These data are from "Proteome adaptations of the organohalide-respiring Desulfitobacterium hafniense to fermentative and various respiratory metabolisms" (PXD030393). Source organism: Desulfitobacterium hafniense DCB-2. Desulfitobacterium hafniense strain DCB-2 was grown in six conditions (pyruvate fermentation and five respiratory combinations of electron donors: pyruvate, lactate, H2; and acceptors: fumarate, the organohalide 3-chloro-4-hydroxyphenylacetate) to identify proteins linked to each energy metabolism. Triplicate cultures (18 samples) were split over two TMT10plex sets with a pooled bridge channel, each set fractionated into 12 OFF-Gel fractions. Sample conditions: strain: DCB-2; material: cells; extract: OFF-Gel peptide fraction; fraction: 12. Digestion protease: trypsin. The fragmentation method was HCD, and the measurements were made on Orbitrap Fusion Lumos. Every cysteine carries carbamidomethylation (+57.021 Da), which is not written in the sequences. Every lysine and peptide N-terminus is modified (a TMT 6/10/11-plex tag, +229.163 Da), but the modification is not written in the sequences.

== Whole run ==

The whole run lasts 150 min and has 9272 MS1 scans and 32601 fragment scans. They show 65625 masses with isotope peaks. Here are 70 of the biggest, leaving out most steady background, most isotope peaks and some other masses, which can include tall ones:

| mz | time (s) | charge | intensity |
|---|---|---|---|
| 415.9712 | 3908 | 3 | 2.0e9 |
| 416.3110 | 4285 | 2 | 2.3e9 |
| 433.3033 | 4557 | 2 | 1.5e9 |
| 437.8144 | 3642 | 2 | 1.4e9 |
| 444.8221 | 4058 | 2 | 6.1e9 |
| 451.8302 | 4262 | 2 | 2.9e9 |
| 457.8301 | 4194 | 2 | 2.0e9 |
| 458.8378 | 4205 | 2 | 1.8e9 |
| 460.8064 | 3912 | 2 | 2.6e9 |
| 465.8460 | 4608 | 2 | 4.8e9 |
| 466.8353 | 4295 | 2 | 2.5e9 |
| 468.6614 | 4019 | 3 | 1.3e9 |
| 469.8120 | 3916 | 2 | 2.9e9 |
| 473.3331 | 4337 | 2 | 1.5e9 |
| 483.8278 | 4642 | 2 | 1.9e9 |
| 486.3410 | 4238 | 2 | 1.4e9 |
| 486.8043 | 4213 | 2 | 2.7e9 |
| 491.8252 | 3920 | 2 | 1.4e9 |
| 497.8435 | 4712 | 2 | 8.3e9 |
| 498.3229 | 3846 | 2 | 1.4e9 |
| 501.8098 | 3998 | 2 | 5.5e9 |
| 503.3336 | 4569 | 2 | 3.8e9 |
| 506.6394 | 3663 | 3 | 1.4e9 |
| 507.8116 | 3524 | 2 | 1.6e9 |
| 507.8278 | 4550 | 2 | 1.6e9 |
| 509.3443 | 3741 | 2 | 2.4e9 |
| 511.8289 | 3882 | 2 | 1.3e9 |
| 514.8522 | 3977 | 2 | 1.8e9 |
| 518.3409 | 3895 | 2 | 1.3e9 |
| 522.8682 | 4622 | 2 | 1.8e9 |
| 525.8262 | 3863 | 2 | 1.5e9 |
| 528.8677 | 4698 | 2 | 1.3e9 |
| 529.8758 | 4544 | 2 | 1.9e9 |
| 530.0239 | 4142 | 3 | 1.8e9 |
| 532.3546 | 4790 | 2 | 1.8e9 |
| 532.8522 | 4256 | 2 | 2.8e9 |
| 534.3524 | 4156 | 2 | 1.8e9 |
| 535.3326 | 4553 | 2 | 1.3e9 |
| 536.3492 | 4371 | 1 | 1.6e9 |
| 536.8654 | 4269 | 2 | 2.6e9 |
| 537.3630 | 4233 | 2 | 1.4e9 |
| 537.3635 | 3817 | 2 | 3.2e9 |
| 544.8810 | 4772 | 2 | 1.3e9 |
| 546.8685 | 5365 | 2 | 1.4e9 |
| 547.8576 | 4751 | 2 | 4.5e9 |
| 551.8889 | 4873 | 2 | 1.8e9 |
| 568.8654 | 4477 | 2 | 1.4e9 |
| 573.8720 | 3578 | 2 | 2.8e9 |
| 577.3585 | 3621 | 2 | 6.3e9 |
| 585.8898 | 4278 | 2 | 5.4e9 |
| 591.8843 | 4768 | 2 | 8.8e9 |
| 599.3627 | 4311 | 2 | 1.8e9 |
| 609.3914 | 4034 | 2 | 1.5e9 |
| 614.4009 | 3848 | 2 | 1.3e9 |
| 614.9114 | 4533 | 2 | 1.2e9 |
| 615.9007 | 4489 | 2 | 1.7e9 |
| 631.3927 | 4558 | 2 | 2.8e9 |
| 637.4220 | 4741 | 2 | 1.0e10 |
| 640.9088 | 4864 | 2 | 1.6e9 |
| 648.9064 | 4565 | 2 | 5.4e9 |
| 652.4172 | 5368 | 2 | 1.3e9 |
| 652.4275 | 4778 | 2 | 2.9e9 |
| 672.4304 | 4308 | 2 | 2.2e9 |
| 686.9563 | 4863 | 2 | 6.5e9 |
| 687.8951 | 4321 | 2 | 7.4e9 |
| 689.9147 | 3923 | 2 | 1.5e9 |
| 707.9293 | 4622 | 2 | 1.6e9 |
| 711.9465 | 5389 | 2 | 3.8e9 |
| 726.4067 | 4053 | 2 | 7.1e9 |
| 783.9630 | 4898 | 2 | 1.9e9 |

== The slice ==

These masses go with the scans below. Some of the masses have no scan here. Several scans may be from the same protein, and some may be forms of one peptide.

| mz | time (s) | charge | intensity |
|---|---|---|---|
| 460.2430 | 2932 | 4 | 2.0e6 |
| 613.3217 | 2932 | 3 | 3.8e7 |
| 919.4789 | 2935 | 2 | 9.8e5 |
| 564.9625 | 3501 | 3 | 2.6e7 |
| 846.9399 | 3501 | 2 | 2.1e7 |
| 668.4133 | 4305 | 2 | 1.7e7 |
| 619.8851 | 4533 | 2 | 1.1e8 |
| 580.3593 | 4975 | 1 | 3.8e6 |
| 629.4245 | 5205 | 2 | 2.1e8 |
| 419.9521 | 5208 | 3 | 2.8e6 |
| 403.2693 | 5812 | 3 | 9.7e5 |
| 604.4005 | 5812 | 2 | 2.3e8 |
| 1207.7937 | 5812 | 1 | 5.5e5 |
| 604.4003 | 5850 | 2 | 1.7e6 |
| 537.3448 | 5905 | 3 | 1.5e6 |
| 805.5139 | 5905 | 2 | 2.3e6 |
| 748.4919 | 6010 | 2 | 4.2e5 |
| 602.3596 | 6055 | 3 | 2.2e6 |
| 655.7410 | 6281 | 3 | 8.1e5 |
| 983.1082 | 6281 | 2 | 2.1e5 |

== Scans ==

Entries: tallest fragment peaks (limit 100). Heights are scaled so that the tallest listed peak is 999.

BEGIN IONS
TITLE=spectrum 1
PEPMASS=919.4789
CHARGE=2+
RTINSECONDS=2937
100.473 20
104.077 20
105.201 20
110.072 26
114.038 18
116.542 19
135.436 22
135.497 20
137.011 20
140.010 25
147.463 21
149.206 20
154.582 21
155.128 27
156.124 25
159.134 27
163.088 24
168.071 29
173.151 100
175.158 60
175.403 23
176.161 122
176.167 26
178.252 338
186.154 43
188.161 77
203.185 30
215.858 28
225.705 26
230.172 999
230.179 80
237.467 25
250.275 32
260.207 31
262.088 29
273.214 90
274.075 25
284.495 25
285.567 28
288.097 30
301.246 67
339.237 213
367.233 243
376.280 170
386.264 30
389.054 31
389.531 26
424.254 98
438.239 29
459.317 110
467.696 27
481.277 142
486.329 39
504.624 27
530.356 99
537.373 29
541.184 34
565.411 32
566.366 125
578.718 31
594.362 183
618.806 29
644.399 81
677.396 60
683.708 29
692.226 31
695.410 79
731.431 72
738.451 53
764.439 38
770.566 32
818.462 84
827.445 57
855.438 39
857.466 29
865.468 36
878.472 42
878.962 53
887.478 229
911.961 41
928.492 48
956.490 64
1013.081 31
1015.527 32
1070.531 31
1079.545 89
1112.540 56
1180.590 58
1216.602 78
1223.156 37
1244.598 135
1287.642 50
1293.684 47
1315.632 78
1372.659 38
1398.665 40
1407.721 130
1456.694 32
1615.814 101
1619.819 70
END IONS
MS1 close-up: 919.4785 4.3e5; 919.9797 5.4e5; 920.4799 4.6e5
Interpreted peaks: tag ion (230.172); b1 (367.233); p-CH4SO++ (887.478); a1 (339.237); b4 (594.362); y1 (376.280); b3 (481.277); b10 (1244.598); y12-CH4SO (1407.721); a4 (566.366); y2-CH4SO (459.317); y3-CH4SO (530.356); b2 (424.254); y8-CH4SO (1079.545); y6-CH4SO (818.462); y4-CH4SO (644.399); b5 (695.410); a10 (1216.602); b11 (1315.632); y5-CH4SO (731.431); b7 (956.490); b5-H2O (677.396); y9-CH4SO (1180.590); a6 (827.445); b9-H2O (1112.540); a11 (1287.642); a7 (928.492); y10-CH4SO (1293.684); b6 (855.438); H immonium (110.072)
Suggested sequence: HGGLTCTSSNAM(+15.99)K, probability 0.99
From: Quinolinate synthase (nadA, B8FY93)

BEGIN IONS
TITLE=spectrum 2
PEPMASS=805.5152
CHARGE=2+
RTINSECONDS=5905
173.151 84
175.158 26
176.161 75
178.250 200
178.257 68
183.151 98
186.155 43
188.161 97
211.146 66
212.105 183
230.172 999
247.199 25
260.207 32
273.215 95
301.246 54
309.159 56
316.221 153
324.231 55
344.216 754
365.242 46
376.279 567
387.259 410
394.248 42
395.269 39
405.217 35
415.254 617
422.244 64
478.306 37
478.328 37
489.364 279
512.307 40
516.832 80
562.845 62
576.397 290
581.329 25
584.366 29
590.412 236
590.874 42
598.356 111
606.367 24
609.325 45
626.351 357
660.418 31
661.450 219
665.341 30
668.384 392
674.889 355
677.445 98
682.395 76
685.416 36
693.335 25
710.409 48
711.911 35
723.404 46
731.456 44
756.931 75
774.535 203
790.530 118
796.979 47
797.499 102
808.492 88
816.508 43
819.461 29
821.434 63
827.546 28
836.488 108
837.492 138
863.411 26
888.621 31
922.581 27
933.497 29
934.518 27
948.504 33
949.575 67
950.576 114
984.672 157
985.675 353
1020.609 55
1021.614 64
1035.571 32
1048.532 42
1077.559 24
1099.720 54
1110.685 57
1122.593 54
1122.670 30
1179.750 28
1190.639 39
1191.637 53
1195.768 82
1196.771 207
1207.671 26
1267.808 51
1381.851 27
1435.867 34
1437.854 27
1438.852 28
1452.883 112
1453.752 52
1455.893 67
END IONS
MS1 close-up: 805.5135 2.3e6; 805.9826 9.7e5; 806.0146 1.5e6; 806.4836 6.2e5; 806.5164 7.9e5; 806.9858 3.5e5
Interpreted peaks: tag ion (230.172); b1 (344.216); b2 (415.254); y1 (376.279); a2 (387.259); b4 (626.351); y2 (489.364); y3 (590.412); y4 (661.450); y5 (774.535); y7 (984.672); a1 (316.221); a4 (598.356); b6 (836.488); a6 (808.492); y9 (1195.768); b7 (949.575); int PNPI (422.244); b8 M+1 (1021.614); int PNP (309.159); b8 (1020.609); int PIL (324.231); b5 (723.404); b4-NH3 (609.325); b3 (512.307); int PILA (395.269); b6-NH3 (819.461); int PNPILA (606.367)
Suggested sequence: NAPNPILATLK, probability 0.99
From: NADH dehydrogenase (Quinone) (Dhaf_1397, B8FNS8)

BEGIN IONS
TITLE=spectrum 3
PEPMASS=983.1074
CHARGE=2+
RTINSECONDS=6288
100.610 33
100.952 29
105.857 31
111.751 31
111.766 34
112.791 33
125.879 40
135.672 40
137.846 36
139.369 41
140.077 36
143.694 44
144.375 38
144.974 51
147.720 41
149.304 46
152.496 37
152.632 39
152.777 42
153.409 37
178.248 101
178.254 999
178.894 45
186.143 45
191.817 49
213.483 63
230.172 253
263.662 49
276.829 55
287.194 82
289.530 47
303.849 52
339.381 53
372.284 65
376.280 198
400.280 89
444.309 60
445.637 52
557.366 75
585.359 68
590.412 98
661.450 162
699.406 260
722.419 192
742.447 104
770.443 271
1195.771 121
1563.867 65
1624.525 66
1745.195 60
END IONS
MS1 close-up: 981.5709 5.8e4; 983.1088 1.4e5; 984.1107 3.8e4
Against scan 2, this peptide measures about 355.18 Da heavier. The peaks in common include scan 2's y1, y3, y4 and y9. Moved by the same mass: that scan's b1 to 699.406 (b5 here), b2 to 770.443 (b6 here).
Interpreted peaks: b6 (770.443); b5 (699.406); tag ion (230.172); y1 (376.280); y4 (661.450); y9 (1195.771); a6 (742.447); y3 (590.412); b2 (400.280); b1 (287.194); a4 (557.366); b4 (585.359); a2 (372.284)
Suggested sequence: GLGQNAPNPILATLK, probability 0.99
From: NADH dehydrogenase (Quinone) (Dhaf_1397, B8FNS8)

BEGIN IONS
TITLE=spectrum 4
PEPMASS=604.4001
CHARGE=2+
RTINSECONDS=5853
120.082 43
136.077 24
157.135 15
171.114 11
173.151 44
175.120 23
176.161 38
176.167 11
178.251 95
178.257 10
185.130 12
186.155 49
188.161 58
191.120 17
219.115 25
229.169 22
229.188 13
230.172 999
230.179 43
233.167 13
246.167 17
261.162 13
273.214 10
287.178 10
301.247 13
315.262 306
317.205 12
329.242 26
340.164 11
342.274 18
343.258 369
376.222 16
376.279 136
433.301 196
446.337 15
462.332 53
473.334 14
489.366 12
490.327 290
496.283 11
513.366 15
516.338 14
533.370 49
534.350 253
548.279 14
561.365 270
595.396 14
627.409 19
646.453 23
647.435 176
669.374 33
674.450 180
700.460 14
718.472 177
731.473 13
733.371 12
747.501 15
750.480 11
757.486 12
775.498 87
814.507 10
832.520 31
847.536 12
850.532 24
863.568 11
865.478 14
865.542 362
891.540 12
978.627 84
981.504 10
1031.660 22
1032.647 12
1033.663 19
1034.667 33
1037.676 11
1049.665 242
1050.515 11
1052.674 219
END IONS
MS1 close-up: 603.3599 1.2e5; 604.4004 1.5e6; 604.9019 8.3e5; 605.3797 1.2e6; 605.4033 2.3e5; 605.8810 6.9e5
Interpreted peaks: tag ion (230.172); b1 (343.258); y6 (865.542); a1 (315.262); b2 (490.327); b3 (561.365); y3 (534.350); y2 (433.301); b4 (674.450); y5 (718.472); y4 (647.435); y1 (376.279); b5 (775.498); a2 (462.332); a3 (533.370); F immonium (120.082); b6 (832.520); int FA (219.115); a4 (646.453); int FA-CO (191.120); int AL-CO (157.135); a5 (747.501); p-H2O++ (595.396); y5-H2O (700.460); y3-H2O (516.338); y6-H2O (847.536); b5-H2O (757.486); int AL (185.130); b6-H2O (814.507)
Suggested sequence: IFALTGK, probability 0.99
From: NADH dehydrogenase (Quinone) (Dhaf_1397, B8FNS8)

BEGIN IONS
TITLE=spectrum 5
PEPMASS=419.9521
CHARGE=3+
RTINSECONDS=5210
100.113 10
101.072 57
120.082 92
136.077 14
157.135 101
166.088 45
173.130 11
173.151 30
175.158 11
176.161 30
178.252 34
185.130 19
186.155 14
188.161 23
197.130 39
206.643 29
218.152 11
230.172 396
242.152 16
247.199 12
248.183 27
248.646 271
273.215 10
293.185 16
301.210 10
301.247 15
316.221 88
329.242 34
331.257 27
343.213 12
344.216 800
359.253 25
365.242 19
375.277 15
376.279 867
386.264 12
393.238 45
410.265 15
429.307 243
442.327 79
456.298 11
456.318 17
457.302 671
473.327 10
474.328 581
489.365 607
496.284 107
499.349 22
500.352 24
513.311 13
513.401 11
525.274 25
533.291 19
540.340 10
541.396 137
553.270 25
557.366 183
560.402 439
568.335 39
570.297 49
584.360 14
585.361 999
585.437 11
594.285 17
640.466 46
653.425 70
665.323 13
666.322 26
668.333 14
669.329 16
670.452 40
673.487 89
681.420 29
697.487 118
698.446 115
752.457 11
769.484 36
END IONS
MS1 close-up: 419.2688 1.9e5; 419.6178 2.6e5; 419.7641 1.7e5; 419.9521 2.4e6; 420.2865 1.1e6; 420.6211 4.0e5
Interpreted peaks: b3 (585.361); y1 (376.279); b1 (344.216); b2 (457.302); y2 (489.365); y3 (560.402); tag ion (230.172); a2 (429.307); a3 (557.366); b4 (698.446); int IA-CO (157.135); y4 (673.487); a1 (316.221); Q immonium (101.072); a4 (670.452); b3-NH3 (568.335); b5 (769.484); b4-NH3 (681.420); y1-NH3 (359.253); int IA (185.130); int LQ (242.152); b5-NH3 (752.457)
Suggested sequence: NLQIAIK, probability 0.99
From: NADH dehydrogenase (Quinone) (Dhaf_1397, B8FNS8)

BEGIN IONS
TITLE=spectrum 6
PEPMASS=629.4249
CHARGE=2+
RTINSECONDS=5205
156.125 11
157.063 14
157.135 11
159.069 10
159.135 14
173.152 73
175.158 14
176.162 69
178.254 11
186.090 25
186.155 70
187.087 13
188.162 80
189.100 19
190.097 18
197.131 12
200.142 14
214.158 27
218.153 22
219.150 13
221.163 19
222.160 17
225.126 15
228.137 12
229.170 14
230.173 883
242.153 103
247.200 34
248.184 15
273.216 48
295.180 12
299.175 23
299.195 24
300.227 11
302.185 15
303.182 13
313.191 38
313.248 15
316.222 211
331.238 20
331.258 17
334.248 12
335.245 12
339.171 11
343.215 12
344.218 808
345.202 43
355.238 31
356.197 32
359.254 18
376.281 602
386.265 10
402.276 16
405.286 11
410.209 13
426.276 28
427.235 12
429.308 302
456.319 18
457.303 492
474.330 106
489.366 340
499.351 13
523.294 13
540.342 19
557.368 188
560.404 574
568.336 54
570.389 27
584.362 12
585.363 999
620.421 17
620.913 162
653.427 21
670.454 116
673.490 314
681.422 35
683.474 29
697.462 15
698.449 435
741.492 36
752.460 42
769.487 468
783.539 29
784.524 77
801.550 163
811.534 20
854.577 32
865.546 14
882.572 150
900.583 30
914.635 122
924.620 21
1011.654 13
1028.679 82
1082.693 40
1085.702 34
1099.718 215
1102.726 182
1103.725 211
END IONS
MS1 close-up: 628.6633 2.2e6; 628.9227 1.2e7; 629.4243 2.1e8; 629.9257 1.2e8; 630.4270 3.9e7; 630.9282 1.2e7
Same neutral mass as scan 5, at another charge and at about the same time. Shared peaks include that scan's b2, b3, b4, b5, y1, y2, y3 and y4.
Interpreted peaks: b3 (585.363); tag ion (230.173); b1 (344.218); y1 (376.281); y3 (560.404); b2 (457.303); b5 (769.487); b4 (698.449); y2 (489.366); y4 (673.490); a2 (429.308); a1 (316.222); a3 (557.368); y5 (801.550); p-NH3++ (620.913); b6 (882.572); y6 (914.635); a4 (670.454); int LQ (242.153); y5-NH3 (784.524); b3-NH3 (568.336); b5-NH3 (752.460); int QIA (313.191); a5 (741.492); b4-NH3 (681.422); a6 (854.577); int LQI (355.238); int LQIA (426.276); int LQ-CO (214.158); y1-NH3 (359.254); p-H2O++ (620.421); b6-NH3 (865.546)
Suggested sequence: NLQIAIK, probability 0.99
From: NADH dehydrogenase (Quinone) (Dhaf_1397, B8FNS8)

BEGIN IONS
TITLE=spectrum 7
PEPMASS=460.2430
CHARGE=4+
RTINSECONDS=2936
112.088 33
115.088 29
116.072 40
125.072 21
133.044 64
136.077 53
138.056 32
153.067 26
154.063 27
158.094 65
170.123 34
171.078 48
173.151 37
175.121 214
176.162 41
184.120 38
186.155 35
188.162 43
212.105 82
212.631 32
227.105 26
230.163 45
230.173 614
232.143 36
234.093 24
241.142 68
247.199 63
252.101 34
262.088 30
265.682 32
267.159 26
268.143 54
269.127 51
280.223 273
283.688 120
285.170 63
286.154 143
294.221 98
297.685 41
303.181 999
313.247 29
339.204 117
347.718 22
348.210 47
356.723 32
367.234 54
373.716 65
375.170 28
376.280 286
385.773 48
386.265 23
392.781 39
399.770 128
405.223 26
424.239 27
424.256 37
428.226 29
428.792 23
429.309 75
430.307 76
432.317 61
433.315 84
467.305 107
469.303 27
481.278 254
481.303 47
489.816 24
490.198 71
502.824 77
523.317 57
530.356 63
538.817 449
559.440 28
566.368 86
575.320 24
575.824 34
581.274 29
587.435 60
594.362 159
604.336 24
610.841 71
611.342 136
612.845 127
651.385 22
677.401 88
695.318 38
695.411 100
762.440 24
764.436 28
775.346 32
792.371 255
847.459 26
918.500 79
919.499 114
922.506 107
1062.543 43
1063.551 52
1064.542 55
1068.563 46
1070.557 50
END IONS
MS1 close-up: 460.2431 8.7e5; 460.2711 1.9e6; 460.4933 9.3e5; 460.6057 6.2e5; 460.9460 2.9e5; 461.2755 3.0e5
Same neutral mass as scan 1, at another charge and at about the same time. Shared peaks include scan 1's b1, b2, b3, b4, b5 and y1.
Interpreted peaks: tag ion (230.173); y1 (376.280); b3 (481.278); b4 (594.362); b5-H2O++ (339.204); b5 (695.411); b5-H2O (677.401); a4 (566.368); b3++ (241.142); C(cam) immonium (133.044); y3-CH4SO (530.356); y2 (523.317); b1 (367.234); b5++ (348.210); b4++ (297.685); b1++ (184.120); b2 (424.256); b2++ (212.631); b6++ (428.226)
Suggested sequence: HGGLTCTSSNAM(+15.99)K, probability 0.98
From: Quinolinate synthase (nadA, B8FY93)

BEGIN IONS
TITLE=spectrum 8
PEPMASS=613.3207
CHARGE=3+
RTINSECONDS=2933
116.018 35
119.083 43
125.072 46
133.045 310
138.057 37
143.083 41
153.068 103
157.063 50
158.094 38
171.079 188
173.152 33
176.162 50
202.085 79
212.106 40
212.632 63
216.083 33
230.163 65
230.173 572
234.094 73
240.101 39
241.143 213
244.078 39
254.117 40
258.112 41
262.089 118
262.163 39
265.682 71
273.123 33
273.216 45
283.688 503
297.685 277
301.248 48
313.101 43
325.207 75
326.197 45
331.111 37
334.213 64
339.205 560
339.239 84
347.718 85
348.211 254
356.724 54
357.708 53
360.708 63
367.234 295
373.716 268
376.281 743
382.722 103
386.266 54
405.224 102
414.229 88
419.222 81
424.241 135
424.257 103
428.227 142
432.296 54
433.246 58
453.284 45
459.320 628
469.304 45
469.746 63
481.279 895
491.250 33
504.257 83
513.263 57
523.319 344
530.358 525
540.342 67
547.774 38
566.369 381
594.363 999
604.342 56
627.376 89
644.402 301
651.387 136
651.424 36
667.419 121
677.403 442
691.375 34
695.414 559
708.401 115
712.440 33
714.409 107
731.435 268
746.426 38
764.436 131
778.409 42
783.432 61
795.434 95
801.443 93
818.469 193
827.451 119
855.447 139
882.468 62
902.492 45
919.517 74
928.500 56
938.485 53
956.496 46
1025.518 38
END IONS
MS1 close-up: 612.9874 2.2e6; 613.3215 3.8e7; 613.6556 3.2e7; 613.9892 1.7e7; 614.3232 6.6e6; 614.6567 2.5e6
The same neutral mass as scan 7, at another charge and at about the same time. The peaks in common include scan 7's b3++, b4, b4++, b5, b5++, b6++, y1 and y2.
Interpreted peaks: b4 (594.363); b3 (481.279); y1 (376.281); y2-CH4SO (459.320); tag ion (230.173); b5-H2O++ (339.205); b5 (695.414); y3-CH4SO (530.358); b5-H2O (677.403); a4 (566.369); y2 (523.319); C(cam) immonium (133.045); y4-CH4SO (644.402); b1 (367.234); b4++ (297.685); y5-CH4SO (731.435); b5++ (348.211); b3++ (241.143); y6-CH4SO (818.469); b6++ (428.227); b6 (855.447); a5 (667.419); a6 (827.451); int TC (262.089); y4 (708.401); b2 (424.257); y5 (795.434); a1 (339.239); b6-H2O++ (419.222); int SN (202.085); y7-CH4SO (919.517); int TC-CO (234.094); y2-CH4SO++ (230.163); b7-H2O++ (469.746); b2++ (212.632); y6 (882.468); b8-H2O++ (513.263); a7 (928.500); b7-H2O (938.485); b7 (956.496); a3 (453.284); y5-NH3 (778.409); int TC-H2O (244.078); y2++ (262.163); b8-H2O (1025.518); y4-NH3 (691.375); int SNA (273.123); y12+++ (491.250)
Suggested sequence: HGGLTCTSSNAM(+15.99)K, probability 0.99
From: Quinolinate synthase (nadA, B8FY93)

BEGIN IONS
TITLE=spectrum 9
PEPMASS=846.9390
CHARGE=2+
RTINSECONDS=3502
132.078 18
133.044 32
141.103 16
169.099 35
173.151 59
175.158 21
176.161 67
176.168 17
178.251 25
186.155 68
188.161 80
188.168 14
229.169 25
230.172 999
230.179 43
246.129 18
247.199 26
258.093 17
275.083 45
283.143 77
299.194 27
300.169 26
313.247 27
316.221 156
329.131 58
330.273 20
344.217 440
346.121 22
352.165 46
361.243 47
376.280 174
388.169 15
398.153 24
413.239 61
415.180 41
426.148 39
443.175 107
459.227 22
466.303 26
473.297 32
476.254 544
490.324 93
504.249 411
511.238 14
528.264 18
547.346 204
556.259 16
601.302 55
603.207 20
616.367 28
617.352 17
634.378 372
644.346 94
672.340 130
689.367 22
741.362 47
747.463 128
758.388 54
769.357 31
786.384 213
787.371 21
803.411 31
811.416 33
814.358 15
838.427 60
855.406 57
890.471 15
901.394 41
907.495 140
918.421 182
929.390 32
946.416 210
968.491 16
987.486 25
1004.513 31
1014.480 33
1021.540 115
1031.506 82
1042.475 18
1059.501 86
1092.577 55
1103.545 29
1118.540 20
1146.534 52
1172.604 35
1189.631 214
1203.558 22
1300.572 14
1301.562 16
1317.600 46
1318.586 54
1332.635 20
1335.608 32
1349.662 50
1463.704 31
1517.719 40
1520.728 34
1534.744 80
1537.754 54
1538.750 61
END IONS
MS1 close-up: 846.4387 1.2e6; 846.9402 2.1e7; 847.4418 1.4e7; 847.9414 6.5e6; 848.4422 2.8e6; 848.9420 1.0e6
Interpreted peaks: tag ion (230.172); a2 (476.254); b1 (344.217); b2 (504.249); y4 (634.378); y9 (1189.631); b5 (786.384); b6 (946.416); y3 (547.346); a6 (918.421); y1 (376.280); a1 (316.221); y6 (907.495); b4 (672.340); y5 (747.463); y7 (1021.540); int CPAN (443.175); a4 (644.346); y2 (490.324); b7 (1059.501); a7 (1031.506); int PAN (283.143); p-NH3++ (838.427); int CPA (329.131); y8 (1092.577); b3 (601.302); a5 (758.388); b8 (1146.534); y10 (1349.662); b10 (1317.600); int NC (275.083); y9-NH3 (1172.604); int PA (169.099); C(cam) immonium (133.044); b6-NH3 (929.390); y2-NH3 (473.297); y7-NH3 (1004.513); b5-NH3 (769.357); y4-H2O (616.367); int ANC (346.121); b9 (1203.558); y10-NH3 (1332.635); a8 (1118.540); b7-NH3 (1042.475); y4-NH3 (617.352); int CP (258.093); int PA-CO (141.103); int PANCI (556.259); int NCI (388.169); y6-NH3 (890.471); b10-NH3 (1300.572)
Suggested sequence: NCPANCISGNK, probability 0.99
From: NADH dehydrogenase (Quinone) (Dhaf_1397, B8FNS8)

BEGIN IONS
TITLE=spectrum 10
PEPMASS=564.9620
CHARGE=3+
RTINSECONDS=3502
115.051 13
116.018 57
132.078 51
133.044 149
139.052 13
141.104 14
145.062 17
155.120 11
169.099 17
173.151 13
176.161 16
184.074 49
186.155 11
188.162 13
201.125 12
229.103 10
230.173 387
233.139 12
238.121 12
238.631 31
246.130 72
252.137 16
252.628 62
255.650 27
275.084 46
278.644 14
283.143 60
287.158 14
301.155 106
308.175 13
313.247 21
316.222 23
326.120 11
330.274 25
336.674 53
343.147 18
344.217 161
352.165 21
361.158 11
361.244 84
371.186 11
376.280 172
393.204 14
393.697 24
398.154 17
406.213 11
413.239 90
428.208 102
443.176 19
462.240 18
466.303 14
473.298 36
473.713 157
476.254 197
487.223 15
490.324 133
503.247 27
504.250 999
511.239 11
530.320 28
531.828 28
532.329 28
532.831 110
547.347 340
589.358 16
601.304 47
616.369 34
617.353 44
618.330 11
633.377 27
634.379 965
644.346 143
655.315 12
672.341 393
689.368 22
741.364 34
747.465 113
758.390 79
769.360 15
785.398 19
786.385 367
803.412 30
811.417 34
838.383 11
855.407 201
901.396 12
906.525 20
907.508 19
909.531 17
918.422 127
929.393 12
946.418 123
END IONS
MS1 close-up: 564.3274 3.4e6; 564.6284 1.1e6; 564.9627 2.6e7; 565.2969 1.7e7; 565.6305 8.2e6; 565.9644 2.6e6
Same neutral mass as scan 9, in a different charge state and at about the same time. Shared peaks include that scan's b4, b5, b6, y1, y2, y3, y4 and y5.
Interpreted peaks: b2 (504.250); y4 (634.379); b4 (672.341); tag ion (230.173); b5 (786.385); y3 (547.347); a2 (476.254); y1 (376.280); b1 (344.217); C(cam) immonium (133.044); a4 (644.346); y2 (490.324); a6 (918.422); b6 (946.418); y5 (747.465); a5 (758.390); int PAN (283.143); b3 (601.304); int NC (275.084); y4-NH3 (617.353); y2-NH3 (473.298); y4-H2O (616.369); y3-NH3 (530.320); a1 (316.222); int CPAN (443.176); int CIS-H2O (343.147); int PA (169.099); int SG (145.062); b5-NH3 (769.360); b2-NH3 (487.223); int PA-CO (141.104); int IS (201.125); b6-NH3 (929.393); b4-NH3 (655.315); int CIS (361.158)
Suggested sequence: NCPANCISGNK, probability 0.99
From: NADH dehydrogenase (Quinone) (Dhaf_1397, B8FNS8)

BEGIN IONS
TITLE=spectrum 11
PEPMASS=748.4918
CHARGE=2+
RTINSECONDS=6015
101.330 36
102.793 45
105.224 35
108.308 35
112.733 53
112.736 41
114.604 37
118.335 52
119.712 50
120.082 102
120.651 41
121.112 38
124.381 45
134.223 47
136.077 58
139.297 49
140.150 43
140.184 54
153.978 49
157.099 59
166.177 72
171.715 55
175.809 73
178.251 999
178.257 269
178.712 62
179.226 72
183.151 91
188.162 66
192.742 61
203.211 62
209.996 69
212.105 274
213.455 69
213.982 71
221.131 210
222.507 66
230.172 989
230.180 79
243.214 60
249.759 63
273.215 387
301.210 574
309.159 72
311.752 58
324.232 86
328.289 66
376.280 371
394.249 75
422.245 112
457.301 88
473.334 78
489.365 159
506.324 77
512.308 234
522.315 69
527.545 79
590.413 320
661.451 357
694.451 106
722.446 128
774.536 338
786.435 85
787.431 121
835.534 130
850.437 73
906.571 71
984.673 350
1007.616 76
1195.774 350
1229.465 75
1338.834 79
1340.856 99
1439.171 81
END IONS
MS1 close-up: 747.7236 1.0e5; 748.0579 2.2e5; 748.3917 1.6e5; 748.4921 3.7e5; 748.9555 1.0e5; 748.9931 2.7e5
Compared with scan 2, the neutral mass is about 114.05 Da lighter. Shared peaks include scan 2's y1, y2, y3, y4, y5, y7 and y9. Shifted by that mass: that scan's b2 to 301.210 (b1 here), b4 to 512.308 (b3 here), b6 to 722.446 (b5 here), b7 to 835.534 (b6 here), b8 to 906.571 (b7 here).
Interpreted peaks: tag ion (230.172); b1 (301.210); a1 (273.215); y1 (376.280); y4 (661.451); y7 (984.673); y9 (1195.774); y5 (774.536); y3 (590.413); b3 (512.308); y2 (489.365); b6 (835.534); b5 (722.446); int PNPI (422.245); a5 (694.451); int PIL (324.232); b8 (1007.616); int PNP (309.159); b7 (906.571)
Suggested sequence: APNPILATLK, probability 0.99
From: NADH dehydrogenase (Quinone) (Dhaf_1397, B8FNS8)

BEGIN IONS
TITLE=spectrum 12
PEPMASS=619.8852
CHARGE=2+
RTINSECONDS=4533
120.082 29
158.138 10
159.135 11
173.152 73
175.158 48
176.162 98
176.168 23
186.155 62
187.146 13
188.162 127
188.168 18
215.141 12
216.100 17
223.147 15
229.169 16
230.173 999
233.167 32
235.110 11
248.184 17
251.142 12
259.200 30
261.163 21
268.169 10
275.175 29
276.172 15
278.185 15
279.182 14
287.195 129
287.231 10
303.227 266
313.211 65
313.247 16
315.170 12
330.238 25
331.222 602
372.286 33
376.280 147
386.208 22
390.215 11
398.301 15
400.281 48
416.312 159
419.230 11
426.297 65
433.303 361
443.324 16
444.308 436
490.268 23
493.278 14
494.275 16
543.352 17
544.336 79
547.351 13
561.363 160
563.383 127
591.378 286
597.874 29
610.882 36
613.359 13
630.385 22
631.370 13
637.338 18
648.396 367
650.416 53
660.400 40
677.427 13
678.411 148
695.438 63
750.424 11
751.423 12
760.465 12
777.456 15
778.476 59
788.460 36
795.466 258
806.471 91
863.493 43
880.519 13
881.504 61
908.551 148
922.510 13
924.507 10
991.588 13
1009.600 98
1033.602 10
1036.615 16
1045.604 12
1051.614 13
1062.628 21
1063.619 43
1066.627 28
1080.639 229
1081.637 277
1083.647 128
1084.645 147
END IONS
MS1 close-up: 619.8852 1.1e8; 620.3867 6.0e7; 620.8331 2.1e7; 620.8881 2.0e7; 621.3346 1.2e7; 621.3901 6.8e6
Interpreted peaks: tag ion (230.173); b1 (331.222); b2 (444.308); y4 (648.396); y2 (433.303); b3 (591.378); a1 (303.227); y5 (795.466); y3 (561.363); a2 (416.312); b4 (678.411); y6 (908.551); y1 (376.280); a3 (563.383); b5 (806.471); y3-NH3 (544.336); b2-H2O (426.297); a5 (778.476); a4 (650.416); b6 (863.493); b4-H2O (660.400); b5-H2O (788.460); p-H2O++ (610.882); int LF-CO (233.167); F immonium (120.082); y4-H2O (630.385); int LF (261.163); int SQ (216.100); y3-H2O (543.352); y5-H2O (777.456); y4-NH3 (631.370); int FS (235.110)
Suggested sequence: TLFSQGK, probability 0.99
From: Quinolinate synthase (nadA, B8FY93)

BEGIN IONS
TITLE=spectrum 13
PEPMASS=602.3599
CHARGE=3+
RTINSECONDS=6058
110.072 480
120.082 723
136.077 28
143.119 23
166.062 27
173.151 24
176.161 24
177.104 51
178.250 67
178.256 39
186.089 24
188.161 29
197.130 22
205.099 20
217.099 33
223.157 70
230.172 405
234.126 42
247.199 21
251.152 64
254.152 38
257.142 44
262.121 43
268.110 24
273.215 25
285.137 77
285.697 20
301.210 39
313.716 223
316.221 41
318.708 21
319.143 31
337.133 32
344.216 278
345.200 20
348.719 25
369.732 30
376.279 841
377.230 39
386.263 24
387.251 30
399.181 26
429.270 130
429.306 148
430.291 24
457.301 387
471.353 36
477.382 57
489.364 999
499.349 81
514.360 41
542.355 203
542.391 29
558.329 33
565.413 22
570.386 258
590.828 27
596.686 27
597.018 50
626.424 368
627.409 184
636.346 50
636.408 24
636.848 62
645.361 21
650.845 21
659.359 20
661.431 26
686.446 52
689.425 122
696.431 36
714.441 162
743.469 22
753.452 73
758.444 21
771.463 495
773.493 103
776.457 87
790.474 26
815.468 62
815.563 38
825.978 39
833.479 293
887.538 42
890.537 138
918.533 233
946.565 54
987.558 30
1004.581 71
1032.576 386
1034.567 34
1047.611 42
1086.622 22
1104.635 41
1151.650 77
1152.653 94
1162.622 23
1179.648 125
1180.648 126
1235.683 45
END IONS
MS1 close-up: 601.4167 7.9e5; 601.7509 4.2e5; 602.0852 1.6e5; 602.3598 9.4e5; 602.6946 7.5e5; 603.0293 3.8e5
Interpreted peaks: y2 (489.364); y1 (376.279); F immonium (120.082); b6 (771.463); H immonium (110.072); tag ion (230.172); b2 (457.301); b8 (1032.576); y3 (626.424); b1 (344.216); b3 (570.386); b7 (918.533); y3++ (313.716); b4 (627.409); b5 (714.441); a2 (429.306); a7 (890.537); b9 M+1 (1180.648); b9 (1179.648); y4 (773.493); a9 M+1 (1152.653); a9 (1151.650); int FH (285.137); b6-H2O (753.452); a8 (1004.581); int HL-CO (223.157); int HL (251.152); a5 (686.446); int GF-CO (177.104); p-NH3+++ M+1 (597.018); y9 (1235.683); int FH-CO (257.142); int FN (262.121); int FN-CO (234.126); y5 (887.538); a1 (316.221); y2-H2O (471.353); b5-H2O (696.431); int GFN (319.143); y4++ (387.251); a3 (542.391); p-NH3+++ (596.686); int NFH (399.181); b9-NH3 (1162.622); a6 (743.469); int GF (205.099)
Suggested sequence: NILGSGFNFHLK, probability 0.99
From: NADH dehydrogenase (Quinone) (Dhaf_1397, B8FNS8)

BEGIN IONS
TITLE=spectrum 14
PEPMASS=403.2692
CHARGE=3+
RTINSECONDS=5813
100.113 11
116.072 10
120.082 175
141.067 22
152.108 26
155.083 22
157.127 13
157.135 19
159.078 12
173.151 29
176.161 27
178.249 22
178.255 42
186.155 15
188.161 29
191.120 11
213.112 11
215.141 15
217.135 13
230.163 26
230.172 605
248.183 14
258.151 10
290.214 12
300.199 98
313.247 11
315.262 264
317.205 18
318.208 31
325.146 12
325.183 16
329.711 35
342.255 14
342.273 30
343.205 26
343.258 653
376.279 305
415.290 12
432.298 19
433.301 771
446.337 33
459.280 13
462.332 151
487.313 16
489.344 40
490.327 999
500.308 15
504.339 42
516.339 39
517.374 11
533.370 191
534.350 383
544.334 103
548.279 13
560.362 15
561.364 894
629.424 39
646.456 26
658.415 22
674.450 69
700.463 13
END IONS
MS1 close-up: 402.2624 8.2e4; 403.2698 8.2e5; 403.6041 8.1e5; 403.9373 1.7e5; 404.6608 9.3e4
The same neutral mass as scan 4, at another charge. Recurring here: scan 4's b1, b2, b3, b4, y1, y2 and y3.
Interpreted peaks: b2 (490.327); b3 (561.364); y2 (433.301); b1 (343.258); tag ion (230.172); y3 (534.350); y1 (376.279); a1 (315.262); a3 (533.370); F immonium (120.082); a2 (462.332); b4 (674.450); y4-H2O (629.424); y3-H2O (516.339); a4 (646.456); int TG-H2O (141.067); int LT (215.141); y5-H2O (700.463); int TG (159.078); y2-H2O (415.290)
Suggested sequence: IFALTGK, probability 0.98
From: NADH dehydrogenase (Quinone) (Dhaf_1397, B8FNS8)

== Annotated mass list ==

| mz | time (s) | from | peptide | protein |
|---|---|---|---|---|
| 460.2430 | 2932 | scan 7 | HGGLTCTSSNAM(+15.99)K | nadA |
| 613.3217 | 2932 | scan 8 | HGGLTCTSSNAM(+15.99)K | nadA |
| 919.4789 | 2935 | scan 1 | HGGLTCTSSNAM(+15.99)K | nadA |
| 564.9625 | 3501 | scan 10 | NCPANCISGNK | NADH dehydrogenase (Quinone) (B8FNS8) |
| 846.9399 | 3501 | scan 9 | NCPANCISGNK | NADH dehydrogenase (Quinone) (B8FNS8) |
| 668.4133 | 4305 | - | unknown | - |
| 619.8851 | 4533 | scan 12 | TLFSQGK | nadA |
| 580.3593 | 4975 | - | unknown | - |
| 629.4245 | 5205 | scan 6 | NLQIAIK | NADH dehydrogenase (Quinone) (B8FNS8) |
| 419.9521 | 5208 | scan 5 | NLQIAIK | NADH dehydrogenase (Quinone) (B8FNS8) |
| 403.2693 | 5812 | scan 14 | IFALTGK | NADH dehydrogenase (Quinone) (B8FNS8) |
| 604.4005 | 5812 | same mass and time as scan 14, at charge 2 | IFALTGK | NADH dehydrogenase (Quinone) (B8FNS8) |
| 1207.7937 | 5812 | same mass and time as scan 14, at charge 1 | IFALTGK | NADH dehydrogenase (Quinone) (B8FNS8) |
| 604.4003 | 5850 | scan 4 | IFALTGK | NADH dehydrogenase (Quinone) (B8FNS8) |
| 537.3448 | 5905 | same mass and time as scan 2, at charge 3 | NAPNPILATLK | NADH dehydrogenase (Quinone) (B8FNS8) |
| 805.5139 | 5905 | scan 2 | NAPNPILATLK | NADH dehydrogenase (Quinone) (B8FNS8) |
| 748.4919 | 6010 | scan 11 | APNPILATLK | NADH dehydrogenase (Quinone) (B8FNS8) |
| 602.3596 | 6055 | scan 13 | NILGSGFNFHLK | NADH dehydrogenase (Quinone) (B8FNS8) |
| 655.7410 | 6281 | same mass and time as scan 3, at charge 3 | GLGQNAPNPILATLK | NADH dehydrogenase (Quinone) (B8FNS8) |
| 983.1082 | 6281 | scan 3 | GLGQNAPNPILATLK | NADH dehydrogenase (Quinone) (B8FNS8) |

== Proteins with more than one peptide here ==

- Scans 1, 7, 8 and 12: 2 peptides of Quinolinate synthase (nadA, B8FY93). These scans cover residues 148-160 and 164-170 of its 360 residues.
- Scans 2, 3, 4, 5, 6, 9, 10, 11, 13 and 14: 7 peptides of NADH dehydrogenase (Quinone) (Dhaf_1397, B8FNS8). These scans cover residues 246-252, 263-274, 353-359, 502-516 and 558-568 of its 597 residues.